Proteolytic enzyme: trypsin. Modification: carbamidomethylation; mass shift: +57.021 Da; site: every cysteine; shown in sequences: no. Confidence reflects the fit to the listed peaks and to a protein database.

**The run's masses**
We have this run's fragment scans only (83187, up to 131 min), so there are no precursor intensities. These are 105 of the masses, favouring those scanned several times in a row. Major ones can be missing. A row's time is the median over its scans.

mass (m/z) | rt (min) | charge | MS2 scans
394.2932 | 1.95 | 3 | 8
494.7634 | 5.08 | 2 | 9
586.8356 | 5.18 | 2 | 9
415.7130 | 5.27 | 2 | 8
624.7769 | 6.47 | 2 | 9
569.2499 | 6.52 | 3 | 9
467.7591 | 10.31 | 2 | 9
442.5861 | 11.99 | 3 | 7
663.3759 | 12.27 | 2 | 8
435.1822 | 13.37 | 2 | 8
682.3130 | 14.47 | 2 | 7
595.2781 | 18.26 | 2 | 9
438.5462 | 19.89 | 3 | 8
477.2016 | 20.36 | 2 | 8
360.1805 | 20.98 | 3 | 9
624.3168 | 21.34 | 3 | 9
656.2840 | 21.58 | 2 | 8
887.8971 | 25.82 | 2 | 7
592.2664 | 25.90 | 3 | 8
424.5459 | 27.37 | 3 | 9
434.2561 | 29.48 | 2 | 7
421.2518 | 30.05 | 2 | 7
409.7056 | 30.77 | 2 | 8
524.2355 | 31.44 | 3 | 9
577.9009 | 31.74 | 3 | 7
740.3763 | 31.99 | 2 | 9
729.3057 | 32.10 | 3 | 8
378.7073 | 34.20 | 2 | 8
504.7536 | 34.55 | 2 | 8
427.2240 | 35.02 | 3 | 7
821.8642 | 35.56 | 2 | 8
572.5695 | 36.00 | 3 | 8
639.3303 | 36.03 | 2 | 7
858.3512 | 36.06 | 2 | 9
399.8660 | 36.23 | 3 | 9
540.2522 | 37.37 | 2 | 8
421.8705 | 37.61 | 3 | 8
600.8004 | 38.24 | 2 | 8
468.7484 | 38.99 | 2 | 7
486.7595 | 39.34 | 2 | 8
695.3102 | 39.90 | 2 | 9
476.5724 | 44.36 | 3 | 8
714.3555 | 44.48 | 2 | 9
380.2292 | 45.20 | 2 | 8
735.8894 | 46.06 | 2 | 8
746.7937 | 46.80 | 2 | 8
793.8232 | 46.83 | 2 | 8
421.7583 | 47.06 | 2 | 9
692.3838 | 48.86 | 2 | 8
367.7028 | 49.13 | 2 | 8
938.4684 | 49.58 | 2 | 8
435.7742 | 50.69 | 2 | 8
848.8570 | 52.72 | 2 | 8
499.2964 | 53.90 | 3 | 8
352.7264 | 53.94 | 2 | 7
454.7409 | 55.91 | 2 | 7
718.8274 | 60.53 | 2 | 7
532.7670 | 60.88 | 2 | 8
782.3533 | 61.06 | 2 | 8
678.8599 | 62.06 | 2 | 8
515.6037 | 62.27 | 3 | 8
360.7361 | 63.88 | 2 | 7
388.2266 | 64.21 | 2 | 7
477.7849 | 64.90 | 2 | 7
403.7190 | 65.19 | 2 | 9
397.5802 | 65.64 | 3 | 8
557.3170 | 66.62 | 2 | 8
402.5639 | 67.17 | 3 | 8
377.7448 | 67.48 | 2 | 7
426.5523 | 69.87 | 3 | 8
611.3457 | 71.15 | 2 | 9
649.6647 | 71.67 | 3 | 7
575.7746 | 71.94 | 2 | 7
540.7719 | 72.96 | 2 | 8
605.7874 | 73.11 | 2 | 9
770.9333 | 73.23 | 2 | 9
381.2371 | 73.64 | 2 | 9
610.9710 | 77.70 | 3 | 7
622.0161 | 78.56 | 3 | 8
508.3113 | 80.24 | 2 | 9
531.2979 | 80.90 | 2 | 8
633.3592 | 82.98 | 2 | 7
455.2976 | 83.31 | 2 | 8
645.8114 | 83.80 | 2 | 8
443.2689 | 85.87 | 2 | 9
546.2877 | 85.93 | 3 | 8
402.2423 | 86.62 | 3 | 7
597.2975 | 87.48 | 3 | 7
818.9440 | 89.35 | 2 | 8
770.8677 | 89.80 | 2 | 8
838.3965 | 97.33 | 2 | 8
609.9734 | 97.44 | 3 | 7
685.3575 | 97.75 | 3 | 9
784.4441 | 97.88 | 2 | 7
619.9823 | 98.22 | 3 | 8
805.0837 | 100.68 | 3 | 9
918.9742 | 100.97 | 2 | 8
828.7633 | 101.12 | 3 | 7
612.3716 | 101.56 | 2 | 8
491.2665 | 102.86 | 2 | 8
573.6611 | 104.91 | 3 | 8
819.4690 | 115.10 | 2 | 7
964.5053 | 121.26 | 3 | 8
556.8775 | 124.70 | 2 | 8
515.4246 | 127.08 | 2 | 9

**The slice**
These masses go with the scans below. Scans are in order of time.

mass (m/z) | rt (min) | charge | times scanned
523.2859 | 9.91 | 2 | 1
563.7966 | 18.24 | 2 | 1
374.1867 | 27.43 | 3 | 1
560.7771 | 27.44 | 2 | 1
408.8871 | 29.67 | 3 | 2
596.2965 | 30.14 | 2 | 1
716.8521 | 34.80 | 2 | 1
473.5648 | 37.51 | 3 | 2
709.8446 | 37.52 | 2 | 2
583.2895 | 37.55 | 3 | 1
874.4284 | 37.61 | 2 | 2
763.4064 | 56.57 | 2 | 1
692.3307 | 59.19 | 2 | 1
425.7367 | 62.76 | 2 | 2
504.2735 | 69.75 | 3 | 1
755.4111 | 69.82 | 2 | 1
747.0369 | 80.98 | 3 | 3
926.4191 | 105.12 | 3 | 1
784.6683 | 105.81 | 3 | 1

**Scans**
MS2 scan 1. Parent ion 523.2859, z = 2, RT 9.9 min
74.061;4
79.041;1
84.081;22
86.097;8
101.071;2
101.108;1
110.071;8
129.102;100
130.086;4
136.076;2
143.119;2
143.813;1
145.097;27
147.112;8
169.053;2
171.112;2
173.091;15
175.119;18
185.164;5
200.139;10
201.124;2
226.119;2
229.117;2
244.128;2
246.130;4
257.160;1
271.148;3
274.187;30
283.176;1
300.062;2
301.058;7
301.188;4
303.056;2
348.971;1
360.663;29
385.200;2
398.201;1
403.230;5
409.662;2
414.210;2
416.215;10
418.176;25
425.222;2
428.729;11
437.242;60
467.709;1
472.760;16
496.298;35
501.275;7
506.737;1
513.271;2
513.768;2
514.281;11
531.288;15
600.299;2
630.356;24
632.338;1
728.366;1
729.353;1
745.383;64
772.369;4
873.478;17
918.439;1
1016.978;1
Likeliest peptide: TAKDVQEVR (99%)
Ions assigned:
ion	m/z
a1	74.061
immonium K-17	84.081
immonium Q	101.071
immonium K	101.108
a2	145.097
b2	173.091
y1	175.119
internal AK	200.139
internal EV-28	201.124
internal EV	229.117
internal KD	244.128
y2-17	257.160
y2	274.187
b3-18	283.176
b3	301.188
b4-18	398.201
y3	403.230
b4	416.215
y7-17^2+	428.729
y7^2+	437.242
y8^2+	472.760
y4-18	513.271
parent-18^2+	514.281
y4	531.288
y5	630.356
y6	745.383
y7	873.478

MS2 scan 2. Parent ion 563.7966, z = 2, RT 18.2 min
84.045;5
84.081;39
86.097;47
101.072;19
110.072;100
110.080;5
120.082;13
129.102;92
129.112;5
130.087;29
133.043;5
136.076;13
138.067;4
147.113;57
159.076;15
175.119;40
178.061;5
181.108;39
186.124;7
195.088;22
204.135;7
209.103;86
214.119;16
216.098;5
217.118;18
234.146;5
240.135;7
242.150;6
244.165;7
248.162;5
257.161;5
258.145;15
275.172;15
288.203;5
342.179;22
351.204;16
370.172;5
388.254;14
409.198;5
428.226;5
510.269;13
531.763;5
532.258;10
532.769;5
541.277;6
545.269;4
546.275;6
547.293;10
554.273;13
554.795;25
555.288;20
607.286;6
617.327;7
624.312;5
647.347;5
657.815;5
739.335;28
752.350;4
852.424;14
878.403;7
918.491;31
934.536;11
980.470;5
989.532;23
Likeliest peptide: HASTINDLQK (99%)
Ions assigned:
ion	m/z
immonium Q-17	84.045
immonium K-17	84.081
immonium L/I	86.097
immonium Q	101.072
immonium H	110.072
y1-18	129.102
y1-17	130.087
y1	147.113
internal AS	159.076
a2	181.108
b2	209.103
internal LQ	242.150
y2-18	257.161
y2-17	258.145
y2	275.172
b7^2+	370.172
y3	388.254
b5	510.269
parent-18^2+	554.795
parent-17^2+	555.288
b6-17	607.286
y5	617.327
b6	624.312
b7	739.335
b8	852.424
y8	918.491
b9	980.470
y9	989.532

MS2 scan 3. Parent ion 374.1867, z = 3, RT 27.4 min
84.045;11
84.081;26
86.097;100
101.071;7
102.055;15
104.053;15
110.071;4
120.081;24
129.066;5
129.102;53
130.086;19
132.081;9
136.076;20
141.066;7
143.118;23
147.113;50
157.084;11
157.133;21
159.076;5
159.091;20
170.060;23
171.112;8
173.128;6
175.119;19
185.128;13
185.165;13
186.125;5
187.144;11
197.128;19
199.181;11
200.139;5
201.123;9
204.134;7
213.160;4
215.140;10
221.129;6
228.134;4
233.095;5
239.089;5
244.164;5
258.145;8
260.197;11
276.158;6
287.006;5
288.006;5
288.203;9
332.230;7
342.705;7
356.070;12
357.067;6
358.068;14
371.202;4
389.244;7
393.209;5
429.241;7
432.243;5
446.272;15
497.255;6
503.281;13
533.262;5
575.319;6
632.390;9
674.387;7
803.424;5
Likeliest peptide: WMEEVNGKK (99%)
Ions assigned:
ion	m/z
immonium E-18	84.045
immonium K-17	84.081
immonium E	102.055
immonium M	104.053
y1-18	129.102
y1-17	130.086
y1	147.113
immonium W	159.091
y3	332.230
y7-18^2+	393.209
y4-17	429.241
y4	446.272
y6	674.387
y7	803.424

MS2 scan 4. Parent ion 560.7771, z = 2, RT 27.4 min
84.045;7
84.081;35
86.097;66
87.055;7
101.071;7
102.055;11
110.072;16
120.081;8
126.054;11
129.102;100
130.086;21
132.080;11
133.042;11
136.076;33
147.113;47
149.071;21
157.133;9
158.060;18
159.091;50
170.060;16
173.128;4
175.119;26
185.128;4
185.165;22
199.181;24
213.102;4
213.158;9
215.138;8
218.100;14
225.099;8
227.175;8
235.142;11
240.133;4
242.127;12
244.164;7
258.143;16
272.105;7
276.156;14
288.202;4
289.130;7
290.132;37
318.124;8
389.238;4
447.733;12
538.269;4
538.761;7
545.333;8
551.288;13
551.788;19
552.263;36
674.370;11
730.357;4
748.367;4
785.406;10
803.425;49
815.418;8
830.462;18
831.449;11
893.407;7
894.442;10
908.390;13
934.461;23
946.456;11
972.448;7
The same neutral mass as scan 3, at another charge and at about the same time. The peaks in common include that scan's y1, y6 and y7.
Likeliest peptide: WMEEVNGKK (99%)
Ions assigned:
ion	m/z
immonium E-18	84.045
immonium K-17	84.081
immonium N	87.055
immonium E	102.055
y1-18	129.102
y1-17	130.086
y1	147.113
immonium W	159.091
a2	290.132
b2	318.124
y5	545.333
parent-17^2+	552.263
y6	674.370
y7-18	785.406
y7	803.425
y8	934.461

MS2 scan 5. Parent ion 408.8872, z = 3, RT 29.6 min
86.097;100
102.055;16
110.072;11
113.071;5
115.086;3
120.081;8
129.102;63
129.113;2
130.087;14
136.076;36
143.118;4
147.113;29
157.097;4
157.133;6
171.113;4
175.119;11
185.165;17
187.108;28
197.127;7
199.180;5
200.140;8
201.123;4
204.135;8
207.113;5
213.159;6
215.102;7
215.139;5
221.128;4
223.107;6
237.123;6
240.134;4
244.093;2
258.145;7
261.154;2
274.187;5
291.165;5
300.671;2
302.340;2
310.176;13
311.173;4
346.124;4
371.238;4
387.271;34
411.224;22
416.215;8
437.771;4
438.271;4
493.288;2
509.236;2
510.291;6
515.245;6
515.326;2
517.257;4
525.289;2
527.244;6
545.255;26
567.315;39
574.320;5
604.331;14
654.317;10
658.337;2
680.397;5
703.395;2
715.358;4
Likeliest peptide: KASEELGVTYK (99%)
Ions assigned:
ion	m/z
immonium L/I	86.097
immonium E	102.055
y1-18	129.102
y1-17	130.087
immonium Y	136.076
internal LG-28	143.118
y1	147.113
internal GV	157.097
internal LG	171.113
b2	200.140
internal VT	201.123
internal GVT-18	240.134
internal GVT	258.145
y2	310.176
internal SEE	346.124
y3	411.224
b4	416.215
y4	510.291
b5-18	527.244
b5	545.255
y5	567.315
b6	658.337
y6	680.397
b7	715.358

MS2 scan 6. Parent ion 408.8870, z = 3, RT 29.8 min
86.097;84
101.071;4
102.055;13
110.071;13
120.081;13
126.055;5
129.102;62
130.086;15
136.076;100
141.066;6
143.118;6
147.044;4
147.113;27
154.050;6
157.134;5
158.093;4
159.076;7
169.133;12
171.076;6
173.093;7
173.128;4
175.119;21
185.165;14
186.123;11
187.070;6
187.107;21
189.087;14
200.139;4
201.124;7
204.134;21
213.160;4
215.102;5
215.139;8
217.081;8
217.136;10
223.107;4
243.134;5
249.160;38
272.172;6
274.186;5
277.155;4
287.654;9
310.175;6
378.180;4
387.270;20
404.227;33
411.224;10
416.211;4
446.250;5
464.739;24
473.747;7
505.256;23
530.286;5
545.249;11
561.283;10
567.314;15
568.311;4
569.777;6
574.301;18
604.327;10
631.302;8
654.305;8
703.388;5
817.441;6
Same precursor as scan 5 and at about the same time. Shared peaks include that scan's b2, b4, y1, y2, y3 and y5.
Likeliest peptide: KASEELGVTYK (99%)
Ions assigned:
ion	m/z
immonium L/I	86.097
immonium E	102.055
y1-18	129.102
y1-17	130.086
immonium Y	136.076
y1	147.113
b2	200.139
y2	310.175
y3	411.224
b4	416.211
y5	567.314

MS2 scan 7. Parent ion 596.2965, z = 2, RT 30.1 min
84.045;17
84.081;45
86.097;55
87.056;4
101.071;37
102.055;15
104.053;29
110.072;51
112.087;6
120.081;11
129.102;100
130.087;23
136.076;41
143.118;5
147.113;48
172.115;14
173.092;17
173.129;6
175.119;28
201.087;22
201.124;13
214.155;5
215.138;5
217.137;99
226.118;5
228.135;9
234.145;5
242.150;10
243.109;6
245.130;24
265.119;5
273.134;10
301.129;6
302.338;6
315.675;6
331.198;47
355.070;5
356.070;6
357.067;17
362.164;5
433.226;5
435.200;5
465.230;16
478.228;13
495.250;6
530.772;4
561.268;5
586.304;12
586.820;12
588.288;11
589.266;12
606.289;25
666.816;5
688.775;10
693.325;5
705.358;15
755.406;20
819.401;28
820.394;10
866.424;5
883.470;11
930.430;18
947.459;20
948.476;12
Likeliest peptide: MLQNVQM[+15.9949]PSK (99%)
Ions assigned:
ion	m/z
immonium Q-17	84.045
immonium K-17	84.081
immonium L/I	86.097
immonium N	87.056
immonium Q	101.071
immonium M	104.053
y1-18	129.102
y1-17	130.087
y1	147.113
internal LQ-28	214.155
a2	217.137
internal VQ	228.135
y2	234.145
internal LQ	242.150
internal QN	243.109
b2	245.130
y3	331.198
y8-18^2+	465.230
y4	478.228
y9^2+	530.772
b5	586.304
y5-18	588.288
y5-17	589.266
y5	606.289
y6	705.358
y7-64	755.406
y7	819.401
y8-17	930.430
y8	947.459

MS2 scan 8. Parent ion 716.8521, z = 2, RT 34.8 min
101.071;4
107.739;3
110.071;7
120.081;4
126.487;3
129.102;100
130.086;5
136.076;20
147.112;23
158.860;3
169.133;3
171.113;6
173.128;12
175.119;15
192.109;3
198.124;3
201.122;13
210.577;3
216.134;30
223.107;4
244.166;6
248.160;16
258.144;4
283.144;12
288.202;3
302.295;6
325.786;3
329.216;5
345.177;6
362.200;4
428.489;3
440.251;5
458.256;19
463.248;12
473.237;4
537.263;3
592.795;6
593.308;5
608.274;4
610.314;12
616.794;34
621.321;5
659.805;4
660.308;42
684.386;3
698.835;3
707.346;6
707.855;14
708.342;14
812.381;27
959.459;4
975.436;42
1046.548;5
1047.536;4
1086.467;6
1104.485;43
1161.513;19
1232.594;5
Likeliest peptide: no peptide assigned

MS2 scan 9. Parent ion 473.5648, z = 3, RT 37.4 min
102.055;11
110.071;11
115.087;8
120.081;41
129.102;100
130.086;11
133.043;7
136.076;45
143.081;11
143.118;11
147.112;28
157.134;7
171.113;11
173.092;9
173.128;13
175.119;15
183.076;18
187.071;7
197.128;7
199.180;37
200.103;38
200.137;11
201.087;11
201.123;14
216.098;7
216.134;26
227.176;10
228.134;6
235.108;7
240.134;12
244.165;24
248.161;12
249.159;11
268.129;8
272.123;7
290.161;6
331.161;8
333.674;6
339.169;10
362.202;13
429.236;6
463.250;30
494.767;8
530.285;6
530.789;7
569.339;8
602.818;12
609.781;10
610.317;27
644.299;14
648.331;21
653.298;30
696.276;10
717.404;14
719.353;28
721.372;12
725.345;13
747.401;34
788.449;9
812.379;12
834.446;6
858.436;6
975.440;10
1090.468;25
Likeliest peptide: ISKDYSDFTNTK (99%)
Ions assigned:
ion	m/z
immonium F	120.081
y1-18	129.102
y1-17	130.086
immonium Y	136.076
y1	147.112
y3-17^2+	173.092
a2	173.128
b2	201.123
y2	248.161
internal SKD	331.161
y3	362.202
y4	463.250
y10^2+	609.781
y5	610.317
y11-18^2+	644.299
y11^2+	653.298
y6	725.345
y7	812.379
y8	975.440
y9	1090.468

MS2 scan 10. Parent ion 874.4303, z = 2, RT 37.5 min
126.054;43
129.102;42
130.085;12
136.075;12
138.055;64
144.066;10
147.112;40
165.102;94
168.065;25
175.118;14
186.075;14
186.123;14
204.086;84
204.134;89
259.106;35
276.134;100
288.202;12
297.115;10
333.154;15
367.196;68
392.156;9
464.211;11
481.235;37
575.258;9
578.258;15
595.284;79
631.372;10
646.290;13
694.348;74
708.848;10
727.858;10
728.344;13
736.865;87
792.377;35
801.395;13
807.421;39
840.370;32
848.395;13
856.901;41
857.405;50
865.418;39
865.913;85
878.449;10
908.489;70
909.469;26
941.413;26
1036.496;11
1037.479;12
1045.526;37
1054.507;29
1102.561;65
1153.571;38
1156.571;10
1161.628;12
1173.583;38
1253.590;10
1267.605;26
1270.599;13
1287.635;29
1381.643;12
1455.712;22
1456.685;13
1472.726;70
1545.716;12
Likeliest peptide: FQGGANAGHTIVNNYGK (99%)
Ions assigned:
ion	m/z
y1-18	129.102
y1-17	130.085
immonium Y	136.075
y1	147.112
y2-18	186.123
y2	204.134
b2-17	259.106
b2	276.134
b3	333.154
y3	367.196
internal NNY	392.156
y4-17	464.211
y4	481.235
b6	575.258
y5-17	578.258
y5	595.284
b7	646.290
y6	694.348
y15-18^2+	727.858
y15-17^2+	728.344
y15^2+	736.865
b16-18^2+	792.377
y7	807.421
b9	840.370
parent-18^2+	865.418
parent-17^2+	865.913
y8	908.489
b10	941.413
b11-18	1036.496
b11-17	1037.479
y9	1045.526
b11	1054.507
y10	1102.561
b12	1153.571
y11-17	1156.571
y11	1173.583
b13	1267.605
y12-17	1270.599
y12	1287.635
b14	1381.643
y15-17	1455.712
y15	1472.726

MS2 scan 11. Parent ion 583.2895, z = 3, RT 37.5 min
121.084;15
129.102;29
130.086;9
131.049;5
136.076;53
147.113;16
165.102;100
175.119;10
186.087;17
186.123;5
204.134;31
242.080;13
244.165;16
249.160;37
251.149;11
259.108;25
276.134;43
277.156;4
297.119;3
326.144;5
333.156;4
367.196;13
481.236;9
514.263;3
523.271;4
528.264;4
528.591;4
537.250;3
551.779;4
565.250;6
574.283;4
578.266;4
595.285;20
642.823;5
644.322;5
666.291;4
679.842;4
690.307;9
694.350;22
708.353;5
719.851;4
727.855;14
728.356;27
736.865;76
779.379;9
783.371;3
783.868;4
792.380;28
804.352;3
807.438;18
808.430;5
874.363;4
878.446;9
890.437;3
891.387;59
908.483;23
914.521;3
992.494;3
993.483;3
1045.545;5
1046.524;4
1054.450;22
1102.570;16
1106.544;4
Same neutral mass as scan 10, at another charge and at about the same time. The peaks in common include that scan's y4, y5, y6, y7, y8, y9, y10 and y15^2+.
Likeliest peptide: FQGGANAGHTIVNNYGK (99%)
Ions assigned:
ion	m/z
y1-18	129.102
y1-17	130.086
immonium Y	136.076
y1	147.113
internal QG	186.087
y2-18	186.123
y2	204.134
b2-17	259.108
b2	276.134
b3	333.156
y3	367.196
y4	481.236
y9-18^2+	514.263
y9^2+	523.271
y10^2+	551.779
y5-17	578.266
y5	595.285
y12^2+	644.322
y13^2+	679.842
y6	694.350
y14^2+	708.353
y15-18^2+	727.855
y15-17^2+	728.356
y15^2+	736.865
b16-18^2+	792.380
y7	807.438
y8	908.483
y9	1045.545
y10	1102.570

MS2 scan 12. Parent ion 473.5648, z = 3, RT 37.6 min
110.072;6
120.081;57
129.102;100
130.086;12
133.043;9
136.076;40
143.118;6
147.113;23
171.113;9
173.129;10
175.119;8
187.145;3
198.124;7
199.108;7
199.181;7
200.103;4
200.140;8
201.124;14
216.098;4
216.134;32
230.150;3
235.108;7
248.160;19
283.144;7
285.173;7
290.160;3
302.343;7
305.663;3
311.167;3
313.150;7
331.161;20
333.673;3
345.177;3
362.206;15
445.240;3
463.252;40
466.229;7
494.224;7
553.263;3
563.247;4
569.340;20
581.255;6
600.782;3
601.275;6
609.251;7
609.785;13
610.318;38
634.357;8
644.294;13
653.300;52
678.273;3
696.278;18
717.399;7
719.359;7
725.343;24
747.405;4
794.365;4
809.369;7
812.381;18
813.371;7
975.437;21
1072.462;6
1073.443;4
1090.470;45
The same precursor as scan 9 and at about the same time. Shared peaks include that scan's y4, y5, y6, y7, y8, y9, y10^2+ and y11^2+.
Likeliest peptide: ISKDYSDFTNTK (99%)
Ions assigned:
ion	m/z
immonium F	120.081
y1-18	129.102
y1-17	130.086
immonium Y	136.076
y1	147.113
a2	173.129
internal SK-18	198.124
b2	201.124
internal TN	216.098
internal SK	216.134
y2-18	230.150
y2	248.160
y5^2+	305.663
internal SKD-18	313.150
internal SKD	331.161
y3-17	345.177
y3	362.206
y4-18	445.240
y4	463.252
internal SKDY	494.224
y10-18^2+	600.782
y10-17^2+	601.275
y10^2+	609.785
y5	610.318
y11-18^2+	644.294
y11^2+	653.300
y6	725.343
y7-18	794.365
b7	809.369
y7	812.381
y8	975.437
y9-18	1072.462
y9-17	1073.443
y9	1090.470

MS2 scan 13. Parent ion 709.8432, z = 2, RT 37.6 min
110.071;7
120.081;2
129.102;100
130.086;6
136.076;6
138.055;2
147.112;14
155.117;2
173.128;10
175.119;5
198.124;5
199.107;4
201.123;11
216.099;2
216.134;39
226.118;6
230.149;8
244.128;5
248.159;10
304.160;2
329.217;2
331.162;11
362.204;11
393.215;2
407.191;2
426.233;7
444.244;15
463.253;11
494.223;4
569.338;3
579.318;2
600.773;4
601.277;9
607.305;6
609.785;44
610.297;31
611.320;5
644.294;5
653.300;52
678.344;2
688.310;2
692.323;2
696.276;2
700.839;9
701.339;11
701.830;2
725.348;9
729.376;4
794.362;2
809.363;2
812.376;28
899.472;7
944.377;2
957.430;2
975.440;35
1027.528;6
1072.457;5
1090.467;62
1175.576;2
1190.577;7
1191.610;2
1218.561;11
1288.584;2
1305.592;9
Same neutral mass as scan 9, at another charge and at about the same time. The peaks in common include scan 9's y3, y4, y6, y7, y8, y9, y10^2+ and y11^2+.
Likeliest peptide: ISKDYSDFTNTK (99%)
Ions assigned:
ion	m/z
immonium F	120.081
y1-18	129.102
y1-17	130.086
immonium Y	136.076
y1	147.112
a2	173.128
internal SK-18	198.124
b2	201.123
internal TN	216.099
internal SK	216.134
y2-18	230.149
internal KD	244.128
y2	248.159
b3	329.217
internal SKD	331.162
y3	362.204
internal KDY	407.191
b4-18	426.233
b4	444.244
y4	463.253
internal SKDY	494.223
y10-18^2+	600.773
y10-17^2+	601.277
b5	607.305
y10^2+	609.785
y11-18^2+	644.294
y11^2+	653.300
parent-18^2+	700.839
parent-18^2+ M+1	701.339
y6	725.348
y7-18	794.362
b7	809.363
y7	812.376
y8-18	957.430
y8	975.440
y9-18	1072.457
y9	1090.467
y10	1218.561
y11	1305.592

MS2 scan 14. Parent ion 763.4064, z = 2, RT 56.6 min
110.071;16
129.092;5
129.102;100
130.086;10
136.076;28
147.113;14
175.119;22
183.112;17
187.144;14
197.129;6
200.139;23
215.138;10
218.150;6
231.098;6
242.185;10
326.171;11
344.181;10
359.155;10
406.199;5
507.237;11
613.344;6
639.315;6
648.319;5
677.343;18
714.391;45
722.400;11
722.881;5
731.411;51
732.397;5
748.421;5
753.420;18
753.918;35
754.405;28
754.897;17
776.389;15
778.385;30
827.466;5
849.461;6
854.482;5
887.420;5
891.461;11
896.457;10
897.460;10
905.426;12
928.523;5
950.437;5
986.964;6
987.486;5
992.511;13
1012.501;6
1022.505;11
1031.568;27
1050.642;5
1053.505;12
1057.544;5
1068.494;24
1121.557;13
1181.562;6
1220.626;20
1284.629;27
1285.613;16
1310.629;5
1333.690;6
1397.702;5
Likeliest peptide: KLYETLTGIQM[+15.9949]GR (99%)
Ions assigned:
ion	m/z
immonium Y	136.076
y1	175.119
b2	242.185
internal ETL-18	326.171
internal ETL	344.181
internal LYE	406.199
y4	507.237
b11-17^2+	639.315
y6	677.343
y7-64	714.391
b6-17	731.411
b6	748.421
parent-18^2+	754.405
parent-17^2+	754.897
y7	778.385
y8-64	827.466
b7	849.461
y8	891.461
y9-64	928.523
y9	992.511
y10	1121.557
y11-64	1220.626
y11	1284.629
b12-18	1333.690
y12	1397.702

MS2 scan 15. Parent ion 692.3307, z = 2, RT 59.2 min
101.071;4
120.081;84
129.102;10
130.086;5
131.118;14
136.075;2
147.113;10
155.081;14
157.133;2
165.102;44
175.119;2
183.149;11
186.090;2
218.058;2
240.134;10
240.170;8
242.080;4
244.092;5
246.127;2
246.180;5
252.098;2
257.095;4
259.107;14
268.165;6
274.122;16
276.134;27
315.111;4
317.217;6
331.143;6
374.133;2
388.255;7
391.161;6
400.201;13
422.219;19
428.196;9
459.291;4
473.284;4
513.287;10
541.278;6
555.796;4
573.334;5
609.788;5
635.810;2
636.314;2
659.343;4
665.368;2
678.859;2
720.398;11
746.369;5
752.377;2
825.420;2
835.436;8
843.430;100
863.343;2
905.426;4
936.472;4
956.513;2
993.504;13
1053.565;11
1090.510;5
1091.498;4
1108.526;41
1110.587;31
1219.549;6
Likeliest peptide: FQDGTDFNAAAVK (99%)
Ions assigned:
ion	m/z
immonium Q	101.071
immonium F	120.081
y1-18	129.102
y1-17	130.086
y1	147.113
internal QD	244.092
y2	246.180
b2-17	259.107
b2	276.134
y3	317.217
b3-17	374.133
y4	388.255
b3	391.161
y5	459.291
y6	573.334
y12-18^2+	609.788
y7	720.398
y8	835.436
y9	936.472
y10	993.504
y11-18	1090.510
y11-17	1091.498
y11	1108.526
b12-18	1219.549

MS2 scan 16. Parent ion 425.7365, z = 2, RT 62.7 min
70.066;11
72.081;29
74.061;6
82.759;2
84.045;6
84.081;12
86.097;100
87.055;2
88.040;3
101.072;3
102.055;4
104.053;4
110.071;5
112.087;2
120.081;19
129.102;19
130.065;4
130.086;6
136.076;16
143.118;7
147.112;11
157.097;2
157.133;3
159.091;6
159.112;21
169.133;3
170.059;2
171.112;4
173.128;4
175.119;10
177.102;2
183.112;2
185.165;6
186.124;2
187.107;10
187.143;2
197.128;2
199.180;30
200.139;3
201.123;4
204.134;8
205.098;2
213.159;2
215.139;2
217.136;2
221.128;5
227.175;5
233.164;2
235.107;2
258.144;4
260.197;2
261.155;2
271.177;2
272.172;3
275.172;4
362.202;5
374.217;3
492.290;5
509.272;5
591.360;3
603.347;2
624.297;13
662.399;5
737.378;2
Likeliest peptide: LLDFSAGK (99%)
Ions assigned:
ion	m/z
immonium K-17	84.081
immonium L/I	86.097
immonium D	88.040
immonium F	120.081
y1-18	129.102
y1-17	130.086
y1	147.112
y2-18	186.124
y2-17	187.107
a2	199.180
y2	204.134
b2	227.175
internal FS	235.107
y3-17	258.144
y3	275.172
y4	362.202
y5	509.272
y6	624.297
y7	737.378

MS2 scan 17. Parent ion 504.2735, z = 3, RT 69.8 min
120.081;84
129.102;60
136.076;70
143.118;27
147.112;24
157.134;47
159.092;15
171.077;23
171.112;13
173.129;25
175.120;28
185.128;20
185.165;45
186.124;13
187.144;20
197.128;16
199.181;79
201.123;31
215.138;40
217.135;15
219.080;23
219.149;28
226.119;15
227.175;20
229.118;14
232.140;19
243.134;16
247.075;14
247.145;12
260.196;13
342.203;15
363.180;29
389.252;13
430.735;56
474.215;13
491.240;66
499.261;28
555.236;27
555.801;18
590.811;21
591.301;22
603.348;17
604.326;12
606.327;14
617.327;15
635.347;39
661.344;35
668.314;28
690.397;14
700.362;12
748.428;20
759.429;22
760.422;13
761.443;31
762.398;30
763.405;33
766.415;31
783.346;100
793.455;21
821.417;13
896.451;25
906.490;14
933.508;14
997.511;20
Likeliest peptide: KLYETLTGIQMGR picked at isotope +1 (99%)
Ions assigned:
ion	m/z
immonium Y	136.076
y1	175.120
y2	232.140
y3	363.180
y4-17	474.215
y4	491.240
y5	604.326
b5-18	617.327
b5	635.347
y6	661.344
b6	748.428
y7	762.398
y7 M+1	763.405
b8	906.490

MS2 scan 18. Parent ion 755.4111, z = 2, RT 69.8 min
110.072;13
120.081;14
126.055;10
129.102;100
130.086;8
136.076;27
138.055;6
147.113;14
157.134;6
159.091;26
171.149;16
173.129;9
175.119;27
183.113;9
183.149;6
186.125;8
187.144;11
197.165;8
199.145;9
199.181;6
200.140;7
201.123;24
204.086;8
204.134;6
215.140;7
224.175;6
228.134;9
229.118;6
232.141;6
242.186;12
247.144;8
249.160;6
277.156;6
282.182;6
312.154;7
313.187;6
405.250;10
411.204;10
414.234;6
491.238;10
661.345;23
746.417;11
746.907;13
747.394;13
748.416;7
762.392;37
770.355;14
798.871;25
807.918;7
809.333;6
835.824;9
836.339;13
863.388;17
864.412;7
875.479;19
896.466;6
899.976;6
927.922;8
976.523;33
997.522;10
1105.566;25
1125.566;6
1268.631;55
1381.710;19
Compared with scan 14, the neutral mass is about 15.99 Da lighter. The peaks in common include that scan's b2, b6 and y1. Shifted by that mass: that scan's y4 to 491.238, y6 to 661.345, y7 to 762.392, y8 to 875.479, y9 to 976.523.
Likeliest peptide: KLYETLTGIQMGR (99%)
Ions assigned:
ion	m/z
immonium Y	136.076
y1	175.119
b2-18	224.175
y2	232.141
b2	242.186
b3	405.250
y4	491.238
y6	661.345
b6	748.416
y7	762.392
y8	875.479
y9	976.523
y10	1105.566
y11	1268.631
y12	1381.710

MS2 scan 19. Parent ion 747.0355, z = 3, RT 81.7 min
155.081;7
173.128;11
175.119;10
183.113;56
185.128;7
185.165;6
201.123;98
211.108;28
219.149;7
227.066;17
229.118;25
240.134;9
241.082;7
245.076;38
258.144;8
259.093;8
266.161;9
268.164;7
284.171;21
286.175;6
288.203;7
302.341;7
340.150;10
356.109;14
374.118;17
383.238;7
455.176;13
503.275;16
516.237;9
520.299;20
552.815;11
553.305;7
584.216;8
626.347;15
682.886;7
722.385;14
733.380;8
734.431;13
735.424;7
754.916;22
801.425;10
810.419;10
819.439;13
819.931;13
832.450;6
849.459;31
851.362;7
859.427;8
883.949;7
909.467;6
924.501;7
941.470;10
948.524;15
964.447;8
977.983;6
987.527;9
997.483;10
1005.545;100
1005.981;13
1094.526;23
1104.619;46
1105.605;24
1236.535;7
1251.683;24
Likeliest peptide: EVEDEEGSLFVGVDTIHVHK (99%)
Ions assigned:
ion	m/z
a2	201.123
b2-18	211.108
internal ED-18	227.066
b2	229.118
internal GSL-18	240.134
internal EE-18	241.082
internal ED	245.076
internal GSL	258.144
internal EE	259.093
y2-18	266.161
y2	284.171
b3-18	340.150
internal EDE-18	356.109
internal EDE	374.118
y3	383.238
b4-18	455.176
y9^2+	503.275
y4	520.299
y10^2+	552.815
b5-18	584.216
y11^2+	626.347
y12^2+	682.886
y6	734.431
y14^2+	754.916
y15-18^2+	810.419
y15^2+	819.439
y7	849.459
y16^2+	883.949
y17^2+	941.470
y8	948.524
y9-18	987.527
y18-17^2+	997.483
y9	1005.545
y18^2+	1005.981
y10	1104.619
y11	1251.683

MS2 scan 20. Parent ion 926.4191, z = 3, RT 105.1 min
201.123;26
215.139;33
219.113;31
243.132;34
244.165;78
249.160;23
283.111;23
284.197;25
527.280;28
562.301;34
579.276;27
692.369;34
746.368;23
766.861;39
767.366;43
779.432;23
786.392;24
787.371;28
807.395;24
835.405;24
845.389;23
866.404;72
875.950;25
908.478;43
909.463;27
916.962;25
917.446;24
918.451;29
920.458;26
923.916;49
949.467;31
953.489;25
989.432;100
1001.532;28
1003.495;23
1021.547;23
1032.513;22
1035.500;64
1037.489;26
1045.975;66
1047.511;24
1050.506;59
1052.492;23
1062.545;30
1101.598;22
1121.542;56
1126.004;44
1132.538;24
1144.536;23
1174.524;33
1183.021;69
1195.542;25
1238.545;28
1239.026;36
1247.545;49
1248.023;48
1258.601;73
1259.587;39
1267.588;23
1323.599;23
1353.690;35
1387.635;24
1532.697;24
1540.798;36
Likeliest peptide: LGIENCLMDGTWEHATCNIGFNPK (99%)
Ions assigned:
ion	m/z
y2	244.165
b3	284.197
b5	527.280
y5	562.301
y13^2+	787.371
y15^2+	866.404
y16^2+	923.916
y8	949.467
y17^2+	989.432
y9-18	1032.513
y18^2+	1045.975
y9	1050.506
y10	1121.542
y19^2+	1126.004
y20^2+	1183.021
y21-18^2+	1238.545
y21-17^2+	1239.026
y21^2+	1247.545
y11	1258.601
y23-18^2+	1323.599
y12	1387.635

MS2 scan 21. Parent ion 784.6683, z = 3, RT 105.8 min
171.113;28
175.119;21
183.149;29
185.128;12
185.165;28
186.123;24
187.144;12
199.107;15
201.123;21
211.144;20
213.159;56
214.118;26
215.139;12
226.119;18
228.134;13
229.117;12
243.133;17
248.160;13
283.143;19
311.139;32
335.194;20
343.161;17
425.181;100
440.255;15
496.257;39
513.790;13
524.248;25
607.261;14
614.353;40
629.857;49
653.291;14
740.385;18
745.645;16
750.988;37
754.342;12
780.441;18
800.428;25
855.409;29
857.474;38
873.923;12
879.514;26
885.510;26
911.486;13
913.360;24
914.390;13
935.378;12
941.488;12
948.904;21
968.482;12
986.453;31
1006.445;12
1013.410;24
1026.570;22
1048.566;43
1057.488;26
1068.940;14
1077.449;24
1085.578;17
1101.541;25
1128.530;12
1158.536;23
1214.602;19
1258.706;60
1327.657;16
Likeliest peptide: TPQEAQEEMQTAMDEYLSTK plus a sodium ion in place of a proton (+21.982 Da), site not determined (90%)
Ions assigned:
ion	m/z
a2	171.113
b2	199.107
y2	248.160
y3	335.194
y6	740.385
y19^3+	750.988
y7	855.409
b8	935.378
y16^2+	948.904
y8	986.453
y17^2+	1013.410
y9	1057.488
y18-17^2+	1068.940
y18^2+	1077.449
y10	1158.536

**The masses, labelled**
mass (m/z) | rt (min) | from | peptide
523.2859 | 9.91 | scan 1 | TAKDVQEVR
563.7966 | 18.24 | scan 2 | HASTINDLQK
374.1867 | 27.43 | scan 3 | WMEEVNGKK
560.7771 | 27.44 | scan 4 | WMEEVNGKK
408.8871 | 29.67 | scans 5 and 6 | KASEELGVTYK
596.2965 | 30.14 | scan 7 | MLQNVQM[+15.9949]PSK
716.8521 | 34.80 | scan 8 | not assigned
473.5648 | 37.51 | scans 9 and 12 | ISKDYSDFTNTK
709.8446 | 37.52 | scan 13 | ISKDYSDFTNTK
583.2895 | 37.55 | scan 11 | FQGGANAGHTIVNNYGK
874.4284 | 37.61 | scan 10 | FQGGANAGHTIVNNYGK
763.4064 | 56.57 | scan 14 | KLYETLTGIQM[+15.9949]GR
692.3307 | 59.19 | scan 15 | FQDGTDFNAAAVK
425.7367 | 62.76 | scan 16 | LLDFSAGK
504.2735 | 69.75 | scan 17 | KLYETLTGIQMGR picked at isotope +1
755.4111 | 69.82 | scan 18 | KLYETLTGIQMGR
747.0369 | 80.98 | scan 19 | EVEDEEGSLFVGVDTIHVHK
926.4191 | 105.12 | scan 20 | LGIENCLMDGTWEHATCNIGFNPK
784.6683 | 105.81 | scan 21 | TPQEAQEEMQTAMDEYLSTK and a sodium ion in place of a proton (+21.982 Da), position not fixed by the fragments